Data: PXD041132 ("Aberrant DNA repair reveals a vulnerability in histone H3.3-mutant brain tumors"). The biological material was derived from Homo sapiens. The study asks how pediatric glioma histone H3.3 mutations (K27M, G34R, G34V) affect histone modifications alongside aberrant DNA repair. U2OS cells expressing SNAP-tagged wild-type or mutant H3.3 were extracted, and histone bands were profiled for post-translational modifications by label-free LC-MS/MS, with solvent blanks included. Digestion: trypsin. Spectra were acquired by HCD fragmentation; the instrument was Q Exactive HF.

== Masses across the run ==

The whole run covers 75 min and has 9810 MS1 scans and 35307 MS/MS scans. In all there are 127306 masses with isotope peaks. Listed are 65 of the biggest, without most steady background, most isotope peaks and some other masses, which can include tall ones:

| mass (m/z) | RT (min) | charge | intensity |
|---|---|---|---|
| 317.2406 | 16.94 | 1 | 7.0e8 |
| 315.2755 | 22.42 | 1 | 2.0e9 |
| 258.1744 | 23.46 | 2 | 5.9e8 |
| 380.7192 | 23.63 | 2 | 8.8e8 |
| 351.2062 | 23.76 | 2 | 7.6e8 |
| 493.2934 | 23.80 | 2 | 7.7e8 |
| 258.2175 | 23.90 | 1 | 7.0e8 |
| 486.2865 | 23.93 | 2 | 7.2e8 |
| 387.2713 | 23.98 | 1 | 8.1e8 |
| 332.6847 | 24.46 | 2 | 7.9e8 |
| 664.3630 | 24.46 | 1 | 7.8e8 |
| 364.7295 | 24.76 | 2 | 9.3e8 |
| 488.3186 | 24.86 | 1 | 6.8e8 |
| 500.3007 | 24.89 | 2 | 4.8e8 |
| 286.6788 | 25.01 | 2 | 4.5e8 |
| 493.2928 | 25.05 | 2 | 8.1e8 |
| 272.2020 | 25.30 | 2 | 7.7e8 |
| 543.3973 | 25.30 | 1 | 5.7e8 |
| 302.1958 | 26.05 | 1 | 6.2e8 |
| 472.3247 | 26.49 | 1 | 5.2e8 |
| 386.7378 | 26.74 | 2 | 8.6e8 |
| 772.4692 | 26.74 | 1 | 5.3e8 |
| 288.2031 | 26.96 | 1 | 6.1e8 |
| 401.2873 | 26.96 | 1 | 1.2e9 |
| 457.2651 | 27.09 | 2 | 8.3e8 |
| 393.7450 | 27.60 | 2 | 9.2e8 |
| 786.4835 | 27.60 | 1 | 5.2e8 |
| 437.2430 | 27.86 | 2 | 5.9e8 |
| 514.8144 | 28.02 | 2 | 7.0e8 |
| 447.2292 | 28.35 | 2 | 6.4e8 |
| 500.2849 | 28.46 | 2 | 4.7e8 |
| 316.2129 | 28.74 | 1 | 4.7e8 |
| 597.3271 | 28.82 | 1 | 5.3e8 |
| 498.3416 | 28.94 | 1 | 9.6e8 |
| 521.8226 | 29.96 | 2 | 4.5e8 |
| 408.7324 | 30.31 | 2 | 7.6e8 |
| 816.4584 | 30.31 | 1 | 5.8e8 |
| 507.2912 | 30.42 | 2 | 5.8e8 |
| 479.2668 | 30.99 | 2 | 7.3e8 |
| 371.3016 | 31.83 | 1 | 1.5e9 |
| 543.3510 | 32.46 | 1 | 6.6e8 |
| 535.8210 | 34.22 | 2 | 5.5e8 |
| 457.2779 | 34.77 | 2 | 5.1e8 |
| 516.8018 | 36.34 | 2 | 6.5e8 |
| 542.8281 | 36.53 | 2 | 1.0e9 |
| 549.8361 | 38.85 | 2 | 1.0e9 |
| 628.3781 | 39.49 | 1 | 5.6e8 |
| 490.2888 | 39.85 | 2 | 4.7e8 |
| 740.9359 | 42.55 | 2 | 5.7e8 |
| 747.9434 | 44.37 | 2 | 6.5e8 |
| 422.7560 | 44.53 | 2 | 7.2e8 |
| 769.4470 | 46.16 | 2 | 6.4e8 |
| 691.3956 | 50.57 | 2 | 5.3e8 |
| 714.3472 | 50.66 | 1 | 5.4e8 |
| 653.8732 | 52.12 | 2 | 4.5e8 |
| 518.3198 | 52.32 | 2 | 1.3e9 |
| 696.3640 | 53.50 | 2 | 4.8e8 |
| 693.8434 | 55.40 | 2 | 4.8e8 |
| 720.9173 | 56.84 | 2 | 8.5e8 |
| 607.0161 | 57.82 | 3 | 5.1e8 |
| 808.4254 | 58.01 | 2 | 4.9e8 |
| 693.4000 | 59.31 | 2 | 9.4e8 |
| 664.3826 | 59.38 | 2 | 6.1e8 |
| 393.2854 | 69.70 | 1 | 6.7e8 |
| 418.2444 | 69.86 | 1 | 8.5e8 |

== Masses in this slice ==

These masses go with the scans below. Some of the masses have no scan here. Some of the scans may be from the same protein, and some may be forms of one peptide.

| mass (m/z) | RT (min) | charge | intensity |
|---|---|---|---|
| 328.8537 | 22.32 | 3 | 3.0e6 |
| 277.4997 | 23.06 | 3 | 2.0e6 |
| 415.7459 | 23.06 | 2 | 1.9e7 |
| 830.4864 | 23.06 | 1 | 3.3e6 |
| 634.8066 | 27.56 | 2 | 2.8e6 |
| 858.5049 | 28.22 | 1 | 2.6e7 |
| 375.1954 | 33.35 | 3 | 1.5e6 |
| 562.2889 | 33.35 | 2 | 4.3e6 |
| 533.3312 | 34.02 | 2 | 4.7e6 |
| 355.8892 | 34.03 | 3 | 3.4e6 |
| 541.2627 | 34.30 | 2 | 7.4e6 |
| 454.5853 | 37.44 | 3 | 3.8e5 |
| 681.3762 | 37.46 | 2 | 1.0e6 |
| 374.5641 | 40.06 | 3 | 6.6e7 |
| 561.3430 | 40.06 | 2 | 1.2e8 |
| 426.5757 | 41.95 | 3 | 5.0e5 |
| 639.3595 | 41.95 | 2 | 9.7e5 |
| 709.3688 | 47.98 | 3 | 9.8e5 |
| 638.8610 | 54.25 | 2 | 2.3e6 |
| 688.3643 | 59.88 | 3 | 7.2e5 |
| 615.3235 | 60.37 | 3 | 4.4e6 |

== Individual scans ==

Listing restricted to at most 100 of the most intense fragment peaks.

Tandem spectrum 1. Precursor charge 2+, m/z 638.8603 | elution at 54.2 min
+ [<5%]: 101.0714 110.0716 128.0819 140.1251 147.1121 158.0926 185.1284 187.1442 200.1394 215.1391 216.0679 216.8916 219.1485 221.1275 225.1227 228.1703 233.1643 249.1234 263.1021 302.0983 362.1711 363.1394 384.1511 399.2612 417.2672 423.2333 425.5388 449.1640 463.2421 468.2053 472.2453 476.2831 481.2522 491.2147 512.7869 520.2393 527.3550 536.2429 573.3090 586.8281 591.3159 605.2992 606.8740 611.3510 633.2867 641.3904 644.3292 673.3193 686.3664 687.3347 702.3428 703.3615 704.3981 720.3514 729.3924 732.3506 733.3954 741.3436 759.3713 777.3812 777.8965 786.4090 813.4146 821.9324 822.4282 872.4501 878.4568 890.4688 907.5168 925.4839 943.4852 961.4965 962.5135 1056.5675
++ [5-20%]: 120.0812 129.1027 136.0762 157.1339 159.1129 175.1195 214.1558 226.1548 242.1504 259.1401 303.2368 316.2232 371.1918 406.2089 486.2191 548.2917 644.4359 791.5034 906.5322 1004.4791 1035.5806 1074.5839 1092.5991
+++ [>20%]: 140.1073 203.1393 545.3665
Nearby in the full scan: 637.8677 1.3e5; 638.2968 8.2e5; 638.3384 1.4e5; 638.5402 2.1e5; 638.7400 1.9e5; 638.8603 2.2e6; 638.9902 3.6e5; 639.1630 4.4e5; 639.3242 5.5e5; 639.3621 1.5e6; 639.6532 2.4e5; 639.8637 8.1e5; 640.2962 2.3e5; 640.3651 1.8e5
Fragment ions: nothing assigned
First choice: no reliable match

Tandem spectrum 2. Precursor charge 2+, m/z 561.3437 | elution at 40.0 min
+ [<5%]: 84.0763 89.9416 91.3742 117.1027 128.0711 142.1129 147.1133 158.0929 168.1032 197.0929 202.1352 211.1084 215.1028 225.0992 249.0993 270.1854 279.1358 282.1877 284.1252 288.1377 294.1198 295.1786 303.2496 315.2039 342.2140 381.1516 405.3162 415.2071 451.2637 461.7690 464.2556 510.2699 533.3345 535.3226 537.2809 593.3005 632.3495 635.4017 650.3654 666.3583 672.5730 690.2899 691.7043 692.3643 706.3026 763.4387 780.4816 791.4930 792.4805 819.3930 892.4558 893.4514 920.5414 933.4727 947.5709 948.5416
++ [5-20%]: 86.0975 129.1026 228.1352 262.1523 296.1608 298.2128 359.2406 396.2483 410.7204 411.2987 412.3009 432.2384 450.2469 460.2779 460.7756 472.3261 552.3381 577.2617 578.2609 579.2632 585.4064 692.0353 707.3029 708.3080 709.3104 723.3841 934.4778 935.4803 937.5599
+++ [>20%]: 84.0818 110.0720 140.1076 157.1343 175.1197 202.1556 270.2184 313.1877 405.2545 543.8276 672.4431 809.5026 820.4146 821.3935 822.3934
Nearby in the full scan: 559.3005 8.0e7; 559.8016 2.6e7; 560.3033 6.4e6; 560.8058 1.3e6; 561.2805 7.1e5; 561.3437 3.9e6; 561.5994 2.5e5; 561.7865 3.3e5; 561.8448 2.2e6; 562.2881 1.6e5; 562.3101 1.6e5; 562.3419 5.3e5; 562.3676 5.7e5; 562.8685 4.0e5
Fragment ions: 86.0975: Imm-L/I, 110.0720: Imm-H, 157.1343: a1, 158.0929: y1-NH3, 175.1197: y1, 225.0992: int. HS, 270.2184: int. LK[Propionyl]-CO, 295.1786: b2-H2O, 296.1608: b2-NH3, 298.2128: int. LK[Propionyl], 313.1877: b2, 342.2140: y2-NH3, 359.2406: y2, 396.2483: y6-H2O²⁺, 405.2545: y6²⁺, 411.2987: int. LLK[Propionyl], 432.2384: b3-H2O, 450.2469: b3, 460.2779: y7-H2O²⁺, 460.7756: y7-NH3²⁺, 472.3261: y3, 537.2809: b4, 552.3381: p-H2O²⁺, 585.4064: y4, 632.3495: b5-H2O, 650.3654: b5, 672.4431: y5, 791.4930: y6-H2O, 792.4805: y6-NH3, 809.5026: y6, 920.5414: y7-NH3, 937.5599: y7, 947.5709: b7
First choice: K[Propionyl]QHSLLK[Propionyl]R
Conf.: strong, 85%
Also possible: [Propionyl]-KQHSLLK[Propionyl]R (very weak, 5%)
Same sequence; the site is what is uncertain.
Protein: Small ribosomal subunit protein uS19 (RPS15, P62841)

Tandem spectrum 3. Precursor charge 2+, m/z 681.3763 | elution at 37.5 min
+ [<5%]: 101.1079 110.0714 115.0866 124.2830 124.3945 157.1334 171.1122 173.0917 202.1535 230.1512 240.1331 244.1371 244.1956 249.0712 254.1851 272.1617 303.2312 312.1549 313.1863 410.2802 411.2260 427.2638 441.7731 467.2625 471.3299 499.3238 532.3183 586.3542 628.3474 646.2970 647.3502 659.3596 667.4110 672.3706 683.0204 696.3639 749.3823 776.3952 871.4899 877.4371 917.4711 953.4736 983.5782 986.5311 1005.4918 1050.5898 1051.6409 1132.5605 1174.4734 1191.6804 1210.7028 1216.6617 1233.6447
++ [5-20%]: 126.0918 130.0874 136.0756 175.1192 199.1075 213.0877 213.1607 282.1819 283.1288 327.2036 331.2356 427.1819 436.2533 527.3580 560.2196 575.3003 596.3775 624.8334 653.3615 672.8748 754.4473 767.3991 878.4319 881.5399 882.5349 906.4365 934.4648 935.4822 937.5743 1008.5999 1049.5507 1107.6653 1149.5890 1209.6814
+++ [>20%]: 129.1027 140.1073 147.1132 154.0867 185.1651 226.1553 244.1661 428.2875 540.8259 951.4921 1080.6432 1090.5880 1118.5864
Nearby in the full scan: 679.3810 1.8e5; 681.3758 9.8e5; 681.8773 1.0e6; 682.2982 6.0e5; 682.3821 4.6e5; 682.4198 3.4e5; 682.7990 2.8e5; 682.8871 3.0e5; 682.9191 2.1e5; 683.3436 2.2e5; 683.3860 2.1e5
Fragment ions: 101.1079: Imm-K, 129.1027: y1-H2O, 130.0874: y1-NH3, 136.0756: Imm-Y, 147.1132: y1, 185.1651: a2, 213.1607: b2, 226.1553: y2-H2O, 244.1661: y2, 410.2802: y3-H2O, 428.2875: y3, 436.2533: y7²⁺, 575.3003: y9²⁺, 586.3542: y5, 624.8334: y10²⁺, 647.3502: b5, 672.3706: p-H2O²⁺, 776.3952: b6, 877.4371: b7, 934.4648: b8, 986.5311: y8, 1090.5880: a9, 1118.5864: b9, 1132.5605: y9-NH3, 1149.5890: y9
First choice: LVYDRETGK[Propionyl]PK
Conf.: strong, 90%
Also possible: n/a
Protein: Cleavage stimulation factor subunit 2 (CSTF2, P33240) (or a close relative)

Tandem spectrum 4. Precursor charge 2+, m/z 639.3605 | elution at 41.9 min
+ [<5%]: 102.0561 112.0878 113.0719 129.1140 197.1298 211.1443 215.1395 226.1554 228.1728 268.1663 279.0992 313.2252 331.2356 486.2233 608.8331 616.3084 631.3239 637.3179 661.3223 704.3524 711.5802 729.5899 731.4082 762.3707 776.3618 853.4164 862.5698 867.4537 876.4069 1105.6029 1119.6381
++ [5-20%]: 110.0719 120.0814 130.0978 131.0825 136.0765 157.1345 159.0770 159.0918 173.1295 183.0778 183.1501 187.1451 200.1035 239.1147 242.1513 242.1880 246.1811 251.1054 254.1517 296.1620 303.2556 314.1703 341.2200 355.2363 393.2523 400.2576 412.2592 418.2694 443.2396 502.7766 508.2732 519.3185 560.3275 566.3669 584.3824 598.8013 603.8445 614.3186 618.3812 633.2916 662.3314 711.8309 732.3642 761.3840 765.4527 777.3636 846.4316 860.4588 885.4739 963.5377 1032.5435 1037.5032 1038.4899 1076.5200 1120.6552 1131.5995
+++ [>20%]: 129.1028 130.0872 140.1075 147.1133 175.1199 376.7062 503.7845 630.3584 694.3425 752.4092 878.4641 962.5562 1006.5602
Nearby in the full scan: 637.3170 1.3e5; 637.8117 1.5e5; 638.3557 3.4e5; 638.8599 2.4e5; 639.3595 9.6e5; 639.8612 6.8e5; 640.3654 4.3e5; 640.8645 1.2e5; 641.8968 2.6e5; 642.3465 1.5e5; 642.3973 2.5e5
Fragment ions: 102.0561: Imm-E, 120.0814: Imm-F, 129.1028: y1-H2O, 130.0872: y1-NH3, 131.0825: a2, 147.1133: y1, 159.0770: b2, 228.1728: y2-H2O, 246.1811: y2, 254.1517: b3-H2O, 393.2523: y3, 400.2576: b4, 443.2396: b8²⁺, 486.2233: int. K[Propionyl]GED, 503.7845: y8²⁺, 508.2732: y4, 560.3275: y9²⁺, 566.3669: b5-H2O, 584.3824: b5, 603.8445: y10²⁺, 630.3584: p-H2O²⁺, 637.3179: y5, 694.3425: y6, 860.4588: y7-H2O, 867.4537: b8-H2O, 878.4641: y7, 885.4739: b8, 1006.5602: y8, 1032.5435: b9, 1119.6381: y9, 1131.5995: b10
First choice: ASIKK[Propionyl]GEDFVK
Conf.: strong, 90%
Also possible: n/a
Protein: Malate dehydrogenase, mitochondrial (MDH2, P40926)

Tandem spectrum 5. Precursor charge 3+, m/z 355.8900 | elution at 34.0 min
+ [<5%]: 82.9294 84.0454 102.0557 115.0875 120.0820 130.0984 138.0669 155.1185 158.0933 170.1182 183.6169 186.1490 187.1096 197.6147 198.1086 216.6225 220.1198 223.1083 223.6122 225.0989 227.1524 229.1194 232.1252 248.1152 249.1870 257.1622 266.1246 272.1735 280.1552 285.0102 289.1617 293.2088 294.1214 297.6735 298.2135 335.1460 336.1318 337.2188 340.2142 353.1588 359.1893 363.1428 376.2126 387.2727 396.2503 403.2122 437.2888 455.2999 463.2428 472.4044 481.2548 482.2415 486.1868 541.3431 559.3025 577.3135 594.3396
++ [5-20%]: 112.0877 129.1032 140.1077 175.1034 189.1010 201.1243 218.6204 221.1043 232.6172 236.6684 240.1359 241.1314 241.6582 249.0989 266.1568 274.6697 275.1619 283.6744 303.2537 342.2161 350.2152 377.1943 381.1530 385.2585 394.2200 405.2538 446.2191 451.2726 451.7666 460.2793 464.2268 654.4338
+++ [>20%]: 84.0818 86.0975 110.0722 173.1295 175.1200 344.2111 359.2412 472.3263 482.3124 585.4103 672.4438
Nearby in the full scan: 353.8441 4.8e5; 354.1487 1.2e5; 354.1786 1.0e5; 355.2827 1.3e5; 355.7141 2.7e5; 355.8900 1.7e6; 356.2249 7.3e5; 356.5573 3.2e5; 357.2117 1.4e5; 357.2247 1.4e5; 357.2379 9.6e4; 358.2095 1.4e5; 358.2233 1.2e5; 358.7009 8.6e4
Compared with scan 2, the neutral mass is about 56.02 Da lighter. Shared peaks include scan 2's y1, y2, y3, y4, y5 and y6²⁺. Shifted by that mass: scan 2's b2 to 257.1622, b3 to 394.2200, b4 to 481.2548, b5 to 594.3396.
Fragment ions: 84.0454: Imm-Q-NH3, 84.0818: Imm-K-NH3, 86.0975: Imm-L/I, 110.0722: Imm-H, 112.0877: Imm-R-NH3, 158.0933: y1-NH3, 173.1295: int. SL-CO, 175.1200: y1, 189.1010: b3-NH3²⁺, 197.6147: b3²⁺, 201.1243: int. SL, 225.0989: int. HS, 232.1252: b4-H2O²⁺, 232.6172: b4-NH3²⁺, 236.6684: y3²⁺, 240.1359: b2-NH3, 241.1314: b4²⁺, 257.1622: b2, 266.1246: int. QH, 289.1617: b5-NH3²⁺, 293.2088: y4²⁺, 297.6735: b5²⁺, 298.2135: int. LK[Propionyl], 335.1460: int. QHS-H2O, 342.2161: y2-NH3, 350.2152: p-NH3³⁺, 353.1588: int. QHS, 359.2412: y2, 376.2126: b3-H2O, 377.1943: b3-NH3, 394.2200: b3, 396.2503: y6-H2O²⁺, 405.2538: y6²⁺, 455.2999: y3-NH3, 460.2793: y7-H2O²⁺, 463.2428: b4-H2O, 464.2268: b4-NH3, 472.3263: y3, 481.2548: b4, 577.3135: b5-NH3, 585.4103: y4, 594.3396: b5, 654.4338: y5-H2O, 672.4438: y5
First choice: KQHSLLK[Propionyl]R
Conf.: strong, 90%
Also possible: n/a
Protein: Small ribosomal subunit protein uS19 (RPS15, P62841)

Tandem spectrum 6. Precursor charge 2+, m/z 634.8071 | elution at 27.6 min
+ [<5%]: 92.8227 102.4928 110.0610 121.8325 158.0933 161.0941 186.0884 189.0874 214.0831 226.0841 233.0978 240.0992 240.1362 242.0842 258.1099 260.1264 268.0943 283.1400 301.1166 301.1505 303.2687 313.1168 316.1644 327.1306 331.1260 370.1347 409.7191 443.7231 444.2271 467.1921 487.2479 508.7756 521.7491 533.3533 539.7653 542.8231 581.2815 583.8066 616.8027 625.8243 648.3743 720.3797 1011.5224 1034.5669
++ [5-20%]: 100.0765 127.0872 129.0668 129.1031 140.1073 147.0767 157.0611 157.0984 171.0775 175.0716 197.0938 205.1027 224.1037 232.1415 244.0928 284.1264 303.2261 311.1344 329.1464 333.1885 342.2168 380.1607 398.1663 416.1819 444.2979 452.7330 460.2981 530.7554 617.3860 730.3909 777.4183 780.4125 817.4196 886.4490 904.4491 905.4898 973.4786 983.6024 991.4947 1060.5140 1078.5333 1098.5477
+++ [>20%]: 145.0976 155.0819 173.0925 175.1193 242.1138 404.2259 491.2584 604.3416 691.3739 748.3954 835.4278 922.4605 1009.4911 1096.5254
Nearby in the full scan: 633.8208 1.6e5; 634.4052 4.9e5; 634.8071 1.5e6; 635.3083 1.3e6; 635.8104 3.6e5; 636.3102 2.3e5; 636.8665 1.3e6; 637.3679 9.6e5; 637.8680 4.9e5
Fragment ions: 145.0976: a2, 147.0767: int. SS-CO, 155.0819: b2-H2O, 157.0611: int. SS-H2O, 158.0933: y1-NH3, 161.0941: int. TS-CO, 171.0775: int. TS-H2O, 173.0925: b2, 175.0716: int. SS, 175.1193: y1, 189.0874: int. TS, 232.1415: y2, 242.1138: b3-H2O, 260.1264: b3, 316.1644: y3-NH3, 329.1464: b4-H2O, 333.1885: y3, 404.2259: y4, 416.1819: b5-H2O, 452.7330: y10-H2O²⁺, 491.2584: y5, 539.7653: y12-H2O²⁺, 604.3416: y6, 691.3739: y7, 730.3909: y8-H2O, 748.3954: y8, 817.4196: y9-H2O, 835.4278: y9, 904.4491: y10-H2O, 922.4605: y10, 1009.4911: y11, 1096.5254: y12
First choice: ATSSSSGSLSATGR
Conf.: very strong, 99%
Also possible: n/a
Protein: Lamin-B2 (LMNB2, Q03252)

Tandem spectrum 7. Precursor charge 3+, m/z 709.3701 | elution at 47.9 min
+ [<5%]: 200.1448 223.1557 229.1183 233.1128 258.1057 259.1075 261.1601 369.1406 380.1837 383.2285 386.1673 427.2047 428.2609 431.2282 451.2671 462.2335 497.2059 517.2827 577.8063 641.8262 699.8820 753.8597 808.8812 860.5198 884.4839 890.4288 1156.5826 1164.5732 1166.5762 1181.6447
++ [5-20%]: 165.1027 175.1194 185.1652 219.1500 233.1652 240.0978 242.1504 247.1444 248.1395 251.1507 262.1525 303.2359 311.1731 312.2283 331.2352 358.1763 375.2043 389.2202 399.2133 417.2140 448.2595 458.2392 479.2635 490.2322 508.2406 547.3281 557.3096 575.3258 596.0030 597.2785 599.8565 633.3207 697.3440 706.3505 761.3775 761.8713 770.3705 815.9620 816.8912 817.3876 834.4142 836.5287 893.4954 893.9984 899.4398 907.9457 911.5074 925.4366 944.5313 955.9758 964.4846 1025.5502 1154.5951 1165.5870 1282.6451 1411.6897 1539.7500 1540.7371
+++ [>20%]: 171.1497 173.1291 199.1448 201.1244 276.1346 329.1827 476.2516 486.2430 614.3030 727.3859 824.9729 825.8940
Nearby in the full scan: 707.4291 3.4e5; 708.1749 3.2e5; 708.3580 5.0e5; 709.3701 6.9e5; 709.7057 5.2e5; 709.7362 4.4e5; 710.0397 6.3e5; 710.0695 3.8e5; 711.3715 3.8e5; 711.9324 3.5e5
Fragment ions: 171.1497: a2, 175.1194: y1, 199.1448: b2, 233.1652: int. IF-CO, 242.1504: int. IQ, 248.1395: int. FQ-CO, 261.1601: int. IF, 262.1525: y2, 276.1346: int. FQ, 311.1731: int. IQS-H2O, 312.2283: b3, 329.1827: int. IQS, 386.1673: int. QQE, 389.2202: int. IFQ, 399.2133: y3, 486.2430: y4, 577.8063: y9²⁺, 597.2785: y5-NH3, 614.3030: y5, 633.3207: y10-NH3²⁺, 641.8262: y10²⁺, 697.3440: y11-H2O²⁺, 706.3505: y11²⁺, 727.3859: y6, 761.3775: y12-H2O²⁺, 761.8713: y12-NH3²⁺, 770.3705: y12²⁺, 825.8940: y13-NH3²⁺, 834.4142: y13²⁺, 893.4954: y7-H2O, 899.4398: y14-NH3²⁺, 907.9457: y14²⁺, 911.5074: y7, 955.9758: y15-NH3²⁺, 964.4846: y15²⁺, 1025.5502: y8, 1154.5951: y9, 1282.6451: y10, 1411.6897: y11, 1539.7500: y12
First choice: VVIFQQEQENK[Propionyl]IQSHSR
Conf.: strong, 90%
Also possible: n/a
Protein: Serine/threonine-protein phosphatase 2A 55 kDa regulatory subunit B alpha isoform (PPP2R2A, P63151)

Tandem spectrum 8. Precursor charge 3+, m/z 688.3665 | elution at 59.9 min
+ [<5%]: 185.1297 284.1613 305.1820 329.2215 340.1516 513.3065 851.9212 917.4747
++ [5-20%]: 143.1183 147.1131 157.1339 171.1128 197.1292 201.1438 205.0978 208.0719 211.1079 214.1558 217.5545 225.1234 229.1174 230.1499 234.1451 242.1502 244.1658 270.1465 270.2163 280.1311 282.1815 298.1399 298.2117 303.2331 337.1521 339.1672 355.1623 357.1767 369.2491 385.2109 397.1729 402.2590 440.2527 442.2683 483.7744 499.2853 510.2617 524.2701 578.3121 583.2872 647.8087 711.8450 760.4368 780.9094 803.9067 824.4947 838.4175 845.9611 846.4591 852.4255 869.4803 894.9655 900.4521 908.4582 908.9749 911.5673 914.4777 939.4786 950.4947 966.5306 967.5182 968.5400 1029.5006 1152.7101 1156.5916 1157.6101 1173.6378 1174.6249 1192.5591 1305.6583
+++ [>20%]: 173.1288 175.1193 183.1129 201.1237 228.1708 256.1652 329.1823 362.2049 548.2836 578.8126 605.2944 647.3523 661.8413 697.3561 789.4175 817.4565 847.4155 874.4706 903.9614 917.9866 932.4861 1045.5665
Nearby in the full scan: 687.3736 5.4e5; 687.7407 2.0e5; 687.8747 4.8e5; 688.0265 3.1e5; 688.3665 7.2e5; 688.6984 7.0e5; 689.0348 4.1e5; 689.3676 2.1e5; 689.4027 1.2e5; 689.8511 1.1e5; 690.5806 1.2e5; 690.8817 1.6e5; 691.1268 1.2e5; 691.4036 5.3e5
Fragment ions: 175.1193: y1, 201.1237: a2, 211.1079: b2-H2O, 229.1174: b2, 298.1399: b3-H2O, 355.1623: b4-H2O, 362.2049: b7-H2O²⁺, 369.2491: int. IK[Propionyl]A, 402.2590: y3, 442.2683: int. SGIK[Propionyl], 605.2944: y10²⁺, 661.8413: y11²⁺, 697.3561: y12²⁺, 780.9094: y13-NH3²⁺, 789.4175: y13²⁺, 845.9611: y14²⁺, 846.4591: y14²⁺+i, 874.4706: y15²⁺, 900.4521: y8-NH3, 908.9749: y16-H2O²⁺, 917.4747: y8, 917.9866: y16²⁺, 967.5182: y17²⁺, 1029.5006: y9-NH3, 1192.5591: y10-NH3, 1305.6583: y11-NH3
First choice: EVSGIK[Propionyl]ALYESELADARR
Conf.: strong, 90%
Also possible: n/a
Protein: Lamin-B2 (LMNB2, Q03252)

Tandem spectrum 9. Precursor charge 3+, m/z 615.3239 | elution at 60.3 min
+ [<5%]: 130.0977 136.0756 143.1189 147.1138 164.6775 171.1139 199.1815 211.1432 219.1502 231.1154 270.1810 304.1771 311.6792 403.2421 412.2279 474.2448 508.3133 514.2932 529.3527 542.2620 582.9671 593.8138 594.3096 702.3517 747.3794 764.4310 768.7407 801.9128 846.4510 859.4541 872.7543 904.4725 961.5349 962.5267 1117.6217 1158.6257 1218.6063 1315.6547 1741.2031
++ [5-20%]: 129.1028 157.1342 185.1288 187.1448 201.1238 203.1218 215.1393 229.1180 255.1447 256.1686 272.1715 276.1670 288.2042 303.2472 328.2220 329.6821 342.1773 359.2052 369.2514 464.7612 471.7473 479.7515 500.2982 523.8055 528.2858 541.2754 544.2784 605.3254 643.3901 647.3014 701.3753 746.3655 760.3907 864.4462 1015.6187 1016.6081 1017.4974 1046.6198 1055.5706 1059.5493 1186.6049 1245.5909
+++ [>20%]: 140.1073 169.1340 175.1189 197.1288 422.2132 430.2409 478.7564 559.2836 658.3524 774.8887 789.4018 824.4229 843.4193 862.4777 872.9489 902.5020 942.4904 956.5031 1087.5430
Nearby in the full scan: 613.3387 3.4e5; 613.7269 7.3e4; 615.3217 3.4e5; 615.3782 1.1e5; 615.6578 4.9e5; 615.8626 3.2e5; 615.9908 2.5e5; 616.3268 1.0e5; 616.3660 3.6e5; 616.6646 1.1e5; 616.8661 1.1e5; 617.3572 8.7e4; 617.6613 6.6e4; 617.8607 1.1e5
Fragment ions: 169.1340: a2, 175.1189: y1, 197.1288: b2, 201.1238: int. DL-CO, 203.1218: int. MV-CO, 229.1180: int. DL, 231.1154: int. MV, 255.1447: y2-NH3, 272.1715: y2, 304.1771: int. FR, 329.6821: y6²⁺, 342.1773: y3-NH3, 359.2052: y3, 412.2279: y4-H2O, 430.2409: y4, 471.7473: b8²⁺, 500.2982: int. PVFR, 528.2858: b9²⁺, 541.2754: y5-H2O, 542.2620: y5-NH3, 559.2836: y5, 593.8138: b10²⁺, 658.3524: y6, 774.8887: y13²⁺, 789.4018: y7, 824.4229: y14²⁺, 872.9489: y15²⁺, 942.4904: b8, 1017.4974: y9, 1055.5706: b9, 1186.6049: b10, 1245.5909: y11
First choice: VPVFRPMDLMVEASPR
Conf.: very strong, 99%
Also possible: n/a
Protein: Serine/threonine-protein phosphatase 2A 55 kDa regulatory subunit B alpha isoform (PPP2R2A, P63151)

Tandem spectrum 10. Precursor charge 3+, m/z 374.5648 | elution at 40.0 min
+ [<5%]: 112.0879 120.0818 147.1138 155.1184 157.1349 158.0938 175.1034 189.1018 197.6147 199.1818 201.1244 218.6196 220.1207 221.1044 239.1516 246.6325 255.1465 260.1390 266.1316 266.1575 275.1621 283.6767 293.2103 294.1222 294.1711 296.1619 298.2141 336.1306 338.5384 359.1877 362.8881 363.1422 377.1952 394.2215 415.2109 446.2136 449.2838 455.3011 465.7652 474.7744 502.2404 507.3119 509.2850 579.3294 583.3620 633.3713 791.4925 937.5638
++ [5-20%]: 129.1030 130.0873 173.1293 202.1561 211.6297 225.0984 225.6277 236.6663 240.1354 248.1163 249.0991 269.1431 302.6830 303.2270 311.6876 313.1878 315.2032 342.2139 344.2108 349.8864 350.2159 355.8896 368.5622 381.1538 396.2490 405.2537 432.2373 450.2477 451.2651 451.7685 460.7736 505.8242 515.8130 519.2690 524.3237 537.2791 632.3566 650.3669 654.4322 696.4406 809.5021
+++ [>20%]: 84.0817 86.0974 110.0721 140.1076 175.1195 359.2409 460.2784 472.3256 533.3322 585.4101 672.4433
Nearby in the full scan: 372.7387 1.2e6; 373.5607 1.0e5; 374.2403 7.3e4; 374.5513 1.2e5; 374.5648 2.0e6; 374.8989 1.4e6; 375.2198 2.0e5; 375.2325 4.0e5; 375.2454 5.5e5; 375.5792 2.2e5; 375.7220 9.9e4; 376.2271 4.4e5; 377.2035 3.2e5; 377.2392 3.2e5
The same neutral mass as scan 2, in a different charge state and at about the same time. Recurring here: scan 2's y1, y2, y3, y4, y5, y6, y6²⁺ and y7.
Fragment ions: 86.0974: Imm-L/I, 110.0721: Imm-H, 112.0879: Imm-R-NH3, 157.1349: a1, 158.0938: y1-NH3, 173.1293: int. SL-CO, 175.1195: y1, 201.1244: int. SL, 225.0984: int. HS, 225.6277: b3²⁺, 236.6663: y3²⁺, 260.1390: b4-H2O²⁺, 269.1431: b4²⁺, 293.2103: y4²⁺, 296.1619: b2-NH3, 298.2141: int. LK[Propionyl], 313.1878: b2, 342.2139: y2-NH3, 359.2409: y2, 368.5622: p-H2O³⁺, 396.2490: y6-H2O²⁺, 405.2537: y6²⁺, 432.2373: b3-H2O, 450.2477: b3, 451.2651: int. HSLL, 455.3011: y3-NH3, 460.2784: y7-H2O²⁺, 460.7736: y7-NH3²⁺, 472.3256: y3, 509.2850: a4, 519.2690: b4-H2O, 537.2791: b4, 585.4101: y4, 632.3566: b5-H2O, 650.3669: b5, 654.4322: y5-H2O, 672.4433: y5, 791.4925: y6-H2O, 809.5021: y6, 937.5638: y7
First choice: K[Propionyl]QHSLLK[Propionyl]R
Conf.: moderate, 80%
Also possible: [Propionyl]-KQHSLLK[Propionyl]R (very weak, 5%)
Same sequence; the site is what is uncertain.
Protein: Small ribosomal subunit protein uS19 (RPS15, P62841)

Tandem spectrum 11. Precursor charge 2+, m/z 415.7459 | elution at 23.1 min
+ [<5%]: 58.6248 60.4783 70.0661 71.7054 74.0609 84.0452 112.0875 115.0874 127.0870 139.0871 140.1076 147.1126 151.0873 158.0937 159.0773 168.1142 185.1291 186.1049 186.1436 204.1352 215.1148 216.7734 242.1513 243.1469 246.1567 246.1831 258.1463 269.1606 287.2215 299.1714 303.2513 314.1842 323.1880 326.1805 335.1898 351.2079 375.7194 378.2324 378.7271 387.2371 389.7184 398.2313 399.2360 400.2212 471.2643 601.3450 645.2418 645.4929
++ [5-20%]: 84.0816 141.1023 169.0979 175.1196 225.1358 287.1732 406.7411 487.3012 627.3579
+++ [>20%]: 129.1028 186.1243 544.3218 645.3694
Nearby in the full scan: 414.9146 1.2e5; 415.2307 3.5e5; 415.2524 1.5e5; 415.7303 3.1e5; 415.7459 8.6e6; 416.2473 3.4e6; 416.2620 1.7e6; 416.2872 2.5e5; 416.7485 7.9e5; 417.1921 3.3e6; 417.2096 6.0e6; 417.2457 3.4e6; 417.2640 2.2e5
Fragment ions: 74.0609: Imm-T, 84.0816: Imm-K-NH3, 112.0875: Imm-R-NH3, 158.0937: y1-NH3, 159.0773: int. TG, 168.1142: b2-H2O, 169.0979: b2-NH3, 175.1196: y1, 186.1243: b2, 242.1513: int. GK[Propionyl], 246.1567: y2, 269.1606: b3-H2O, 287.1732: b3, 299.1714: int. GGK[Propionyl], 314.1842: y6-H2O²⁺, 323.1880: y6²⁺, 326.1805: b4-H2O, 378.2324: y7-H2O²⁺, 378.7271: y7-NH3²⁺, 387.2371: y7²⁺, 400.2212: int. TGGK[Propionyl], 406.7411: p-H2O²⁺, 487.3012: y4, 544.3218: y5, 627.3579: y6-H2O, 645.3694: y6
First choice: GKTGGK[Propionyl]AR
Conf.: strong, 90%
Also possible: n/a
Protein: Histone H2AX (H2AX, P16104)

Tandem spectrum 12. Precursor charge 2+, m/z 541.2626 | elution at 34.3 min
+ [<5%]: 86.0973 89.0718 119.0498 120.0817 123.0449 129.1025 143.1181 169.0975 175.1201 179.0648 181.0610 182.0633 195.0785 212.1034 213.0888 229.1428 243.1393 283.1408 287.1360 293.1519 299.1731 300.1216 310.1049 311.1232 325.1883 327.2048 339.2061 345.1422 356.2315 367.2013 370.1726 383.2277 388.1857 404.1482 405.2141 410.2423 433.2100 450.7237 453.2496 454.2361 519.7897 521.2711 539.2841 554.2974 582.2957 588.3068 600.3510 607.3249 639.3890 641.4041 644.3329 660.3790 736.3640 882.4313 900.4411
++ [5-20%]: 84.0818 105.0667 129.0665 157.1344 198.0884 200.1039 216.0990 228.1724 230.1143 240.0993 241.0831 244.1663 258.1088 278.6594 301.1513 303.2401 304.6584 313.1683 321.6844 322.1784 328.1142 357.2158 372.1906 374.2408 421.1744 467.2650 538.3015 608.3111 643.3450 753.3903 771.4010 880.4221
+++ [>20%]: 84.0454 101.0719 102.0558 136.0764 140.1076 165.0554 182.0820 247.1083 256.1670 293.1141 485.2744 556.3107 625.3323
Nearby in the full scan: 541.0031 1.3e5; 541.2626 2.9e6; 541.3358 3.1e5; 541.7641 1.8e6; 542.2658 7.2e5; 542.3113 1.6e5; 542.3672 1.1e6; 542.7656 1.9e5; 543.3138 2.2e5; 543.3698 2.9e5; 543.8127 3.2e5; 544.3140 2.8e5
Fragment ions: 84.0454: Imm-E-H2O, 101.0719: Imm-Q, 102.0558: Imm-E, 136.0764: Imm-Y, 157.1344: a1, 182.0820: y1, 198.0884: int. SQ-H2O, 200.1039: int. QA, 212.1034: int. TQ-H2O, 216.0990: int. SQ, 228.1724: a2, 230.1143: int. TQ, 240.0993: int. QE-H2O, 243.1393: b4²⁺, 256.1670: b2, 258.1088: int. QE, 278.6594: b5²⁺, 283.1408: int. ATQ-H2O, 287.1360: int. QAS, 293.1141: y2-H2O, 301.1513: int. ATQ, 311.1232: y2, 313.1683: b6-H2O²⁺, 322.1784: b6²⁺, 339.2061: b3-H2O, 345.1422: int. SQE, 357.2158: b3, 372.1906: int. ATQA, 388.1857: int. TQAS, 421.1744: y3-H2O, 450.7237: b8²⁺, 467.2650: b4-H2O, 485.2744: b4, 538.3015: b5-H2O, 539.2841: b5-NH3, 556.3107: b5, 625.3323: b6-H2O, 643.3450: b6, 753.3903: b7-H2O, 771.4010: b7, 882.4313: b8-H2O, 900.4411: b8
First choice: K[Propionyl]ATQASQEY
Conf.: weak, 60%
Also possible: [Propionyl]-KATQASQEY (very weak, 25%)
Same sequence; the site is what is uncertain.
Protein: Histone H2AX (H2AX, P16104)

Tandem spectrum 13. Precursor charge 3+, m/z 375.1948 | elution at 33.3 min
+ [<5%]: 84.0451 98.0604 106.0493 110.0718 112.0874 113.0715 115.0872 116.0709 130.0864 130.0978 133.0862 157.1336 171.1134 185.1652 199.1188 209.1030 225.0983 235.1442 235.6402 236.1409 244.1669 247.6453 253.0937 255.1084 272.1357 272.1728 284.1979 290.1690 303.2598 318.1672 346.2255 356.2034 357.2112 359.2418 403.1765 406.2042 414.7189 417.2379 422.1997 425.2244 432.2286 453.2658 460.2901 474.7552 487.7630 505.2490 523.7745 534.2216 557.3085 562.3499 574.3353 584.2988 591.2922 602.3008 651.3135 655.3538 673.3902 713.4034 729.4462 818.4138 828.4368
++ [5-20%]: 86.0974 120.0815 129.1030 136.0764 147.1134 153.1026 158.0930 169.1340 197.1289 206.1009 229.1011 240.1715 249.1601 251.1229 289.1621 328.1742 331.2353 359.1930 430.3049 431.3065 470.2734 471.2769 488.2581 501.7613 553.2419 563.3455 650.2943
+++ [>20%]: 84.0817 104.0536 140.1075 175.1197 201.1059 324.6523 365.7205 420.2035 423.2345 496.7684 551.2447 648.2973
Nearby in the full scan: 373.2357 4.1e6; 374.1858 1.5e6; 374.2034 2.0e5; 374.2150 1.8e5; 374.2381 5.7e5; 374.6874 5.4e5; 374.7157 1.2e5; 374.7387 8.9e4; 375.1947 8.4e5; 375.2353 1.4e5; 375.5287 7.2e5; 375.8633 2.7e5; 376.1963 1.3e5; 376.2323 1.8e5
Fragment ions: 104.0536: Imm-M, 112.0874: Imm-R-NH3, 120.0815: Imm-F, 158.0930: y1-NH3, 175.1197: y1, 251.1229: a2, 357.2112: y5-NH3²⁺, 359.2418: y2, 365.7205: y5²⁺, 414.7189: y6-NH3²⁺, 423.2345: y6²⁺, 460.2901: y3, 487.7630: y7-H2O²⁺, 488.2581: y7-NH3²⁺, 496.7684: y7²⁺, 557.3085: y4-NH3, 574.3353: y4, 713.4034: y5-NH3, 828.4368: y6-NH3
First choice: MFDRNTK[Propionyl]R
Conf.: strong, 90%
Also possible: n/a
Protein: Serine/threonine-protein phosphatase 2A 55 kDa regulatory subunit B alpha isoform (PPP2R2A, P63151) (or a close relative)

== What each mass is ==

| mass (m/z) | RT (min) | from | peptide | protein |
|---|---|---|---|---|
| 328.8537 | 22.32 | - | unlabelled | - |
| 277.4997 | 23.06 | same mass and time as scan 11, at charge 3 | GKTGGK[Propionyl]AR | H2AX |
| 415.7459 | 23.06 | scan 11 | GKTGGK[Propionyl]AR | H2AX |
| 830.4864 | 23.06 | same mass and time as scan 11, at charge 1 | GKTGGK[Propionyl]AR | H2AX |
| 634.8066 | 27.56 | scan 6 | ATSSSSGSLSATGR | LMNB2 |
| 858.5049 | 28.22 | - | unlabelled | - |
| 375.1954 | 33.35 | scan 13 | MFDRNTK[Propionyl]R | PPP2R2A (or a close relative) |
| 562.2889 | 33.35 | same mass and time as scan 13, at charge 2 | MFDRNTK[Propionyl]R | PPP2R2A (or a close relative) |
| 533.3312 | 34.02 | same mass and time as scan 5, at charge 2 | KQHSLLK[Propionyl]R | RPS15 |
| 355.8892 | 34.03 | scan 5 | KQHSLLK[Propionyl]R | RPS15 |
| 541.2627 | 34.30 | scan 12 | K[Propionyl]ATQASQEY (site uncertain) | H2AX |
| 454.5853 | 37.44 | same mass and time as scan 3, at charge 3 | LVYDRETGK[Propionyl]PK | CSTF2 (or a close relative) |
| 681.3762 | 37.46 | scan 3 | LVYDRETGK[Propionyl]PK | CSTF2 (or a close relative) |
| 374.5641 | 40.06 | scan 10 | K[Propionyl]QHSLLK[Propionyl]R (site uncertain) | RPS15 |
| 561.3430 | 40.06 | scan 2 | K[Propionyl]QHSLLK[Propionyl]R (site uncertain) | RPS15 |
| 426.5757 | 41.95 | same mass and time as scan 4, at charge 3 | ASIKK[Propionyl]GEDFVK | MDH2 |
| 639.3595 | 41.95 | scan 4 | ASIKK[Propionyl]GEDFVK | MDH2 |
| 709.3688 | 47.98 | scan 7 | VVIFQQEQENK[Propionyl]IQSHSR | PPP2R2A |
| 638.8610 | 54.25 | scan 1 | unlabelled | - |
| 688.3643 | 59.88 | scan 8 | EVSGIK[Propionyl]ALYESELADARR | LMNB2 |
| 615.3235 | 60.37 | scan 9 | VPVFRPMDLMVEASPR | PPP2R2A |

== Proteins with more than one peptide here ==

- Scans 6 and 8: 2 peptides of Lamin-B2 (LMNB2, Q03252). These scans cover residues 88-105 and 417-430 of its 620 residues.
- Scans 7, 9 and 13: 3 peptides of Serine/threonine-protein phosphatase 2A 55 kDa regulatory subunit B alpha isoform (PPP2R2A, P63151). These scans cover residues 52-68, 154-169 and 368-375 of its 447 residues. 1 of the peptides could also come from a close relative.
- Scans 11 and 12: 2 peptides of Histone H2AX (H2AX, P16104). These scans cover residues 5-12 and 135-143 of its 143 residues.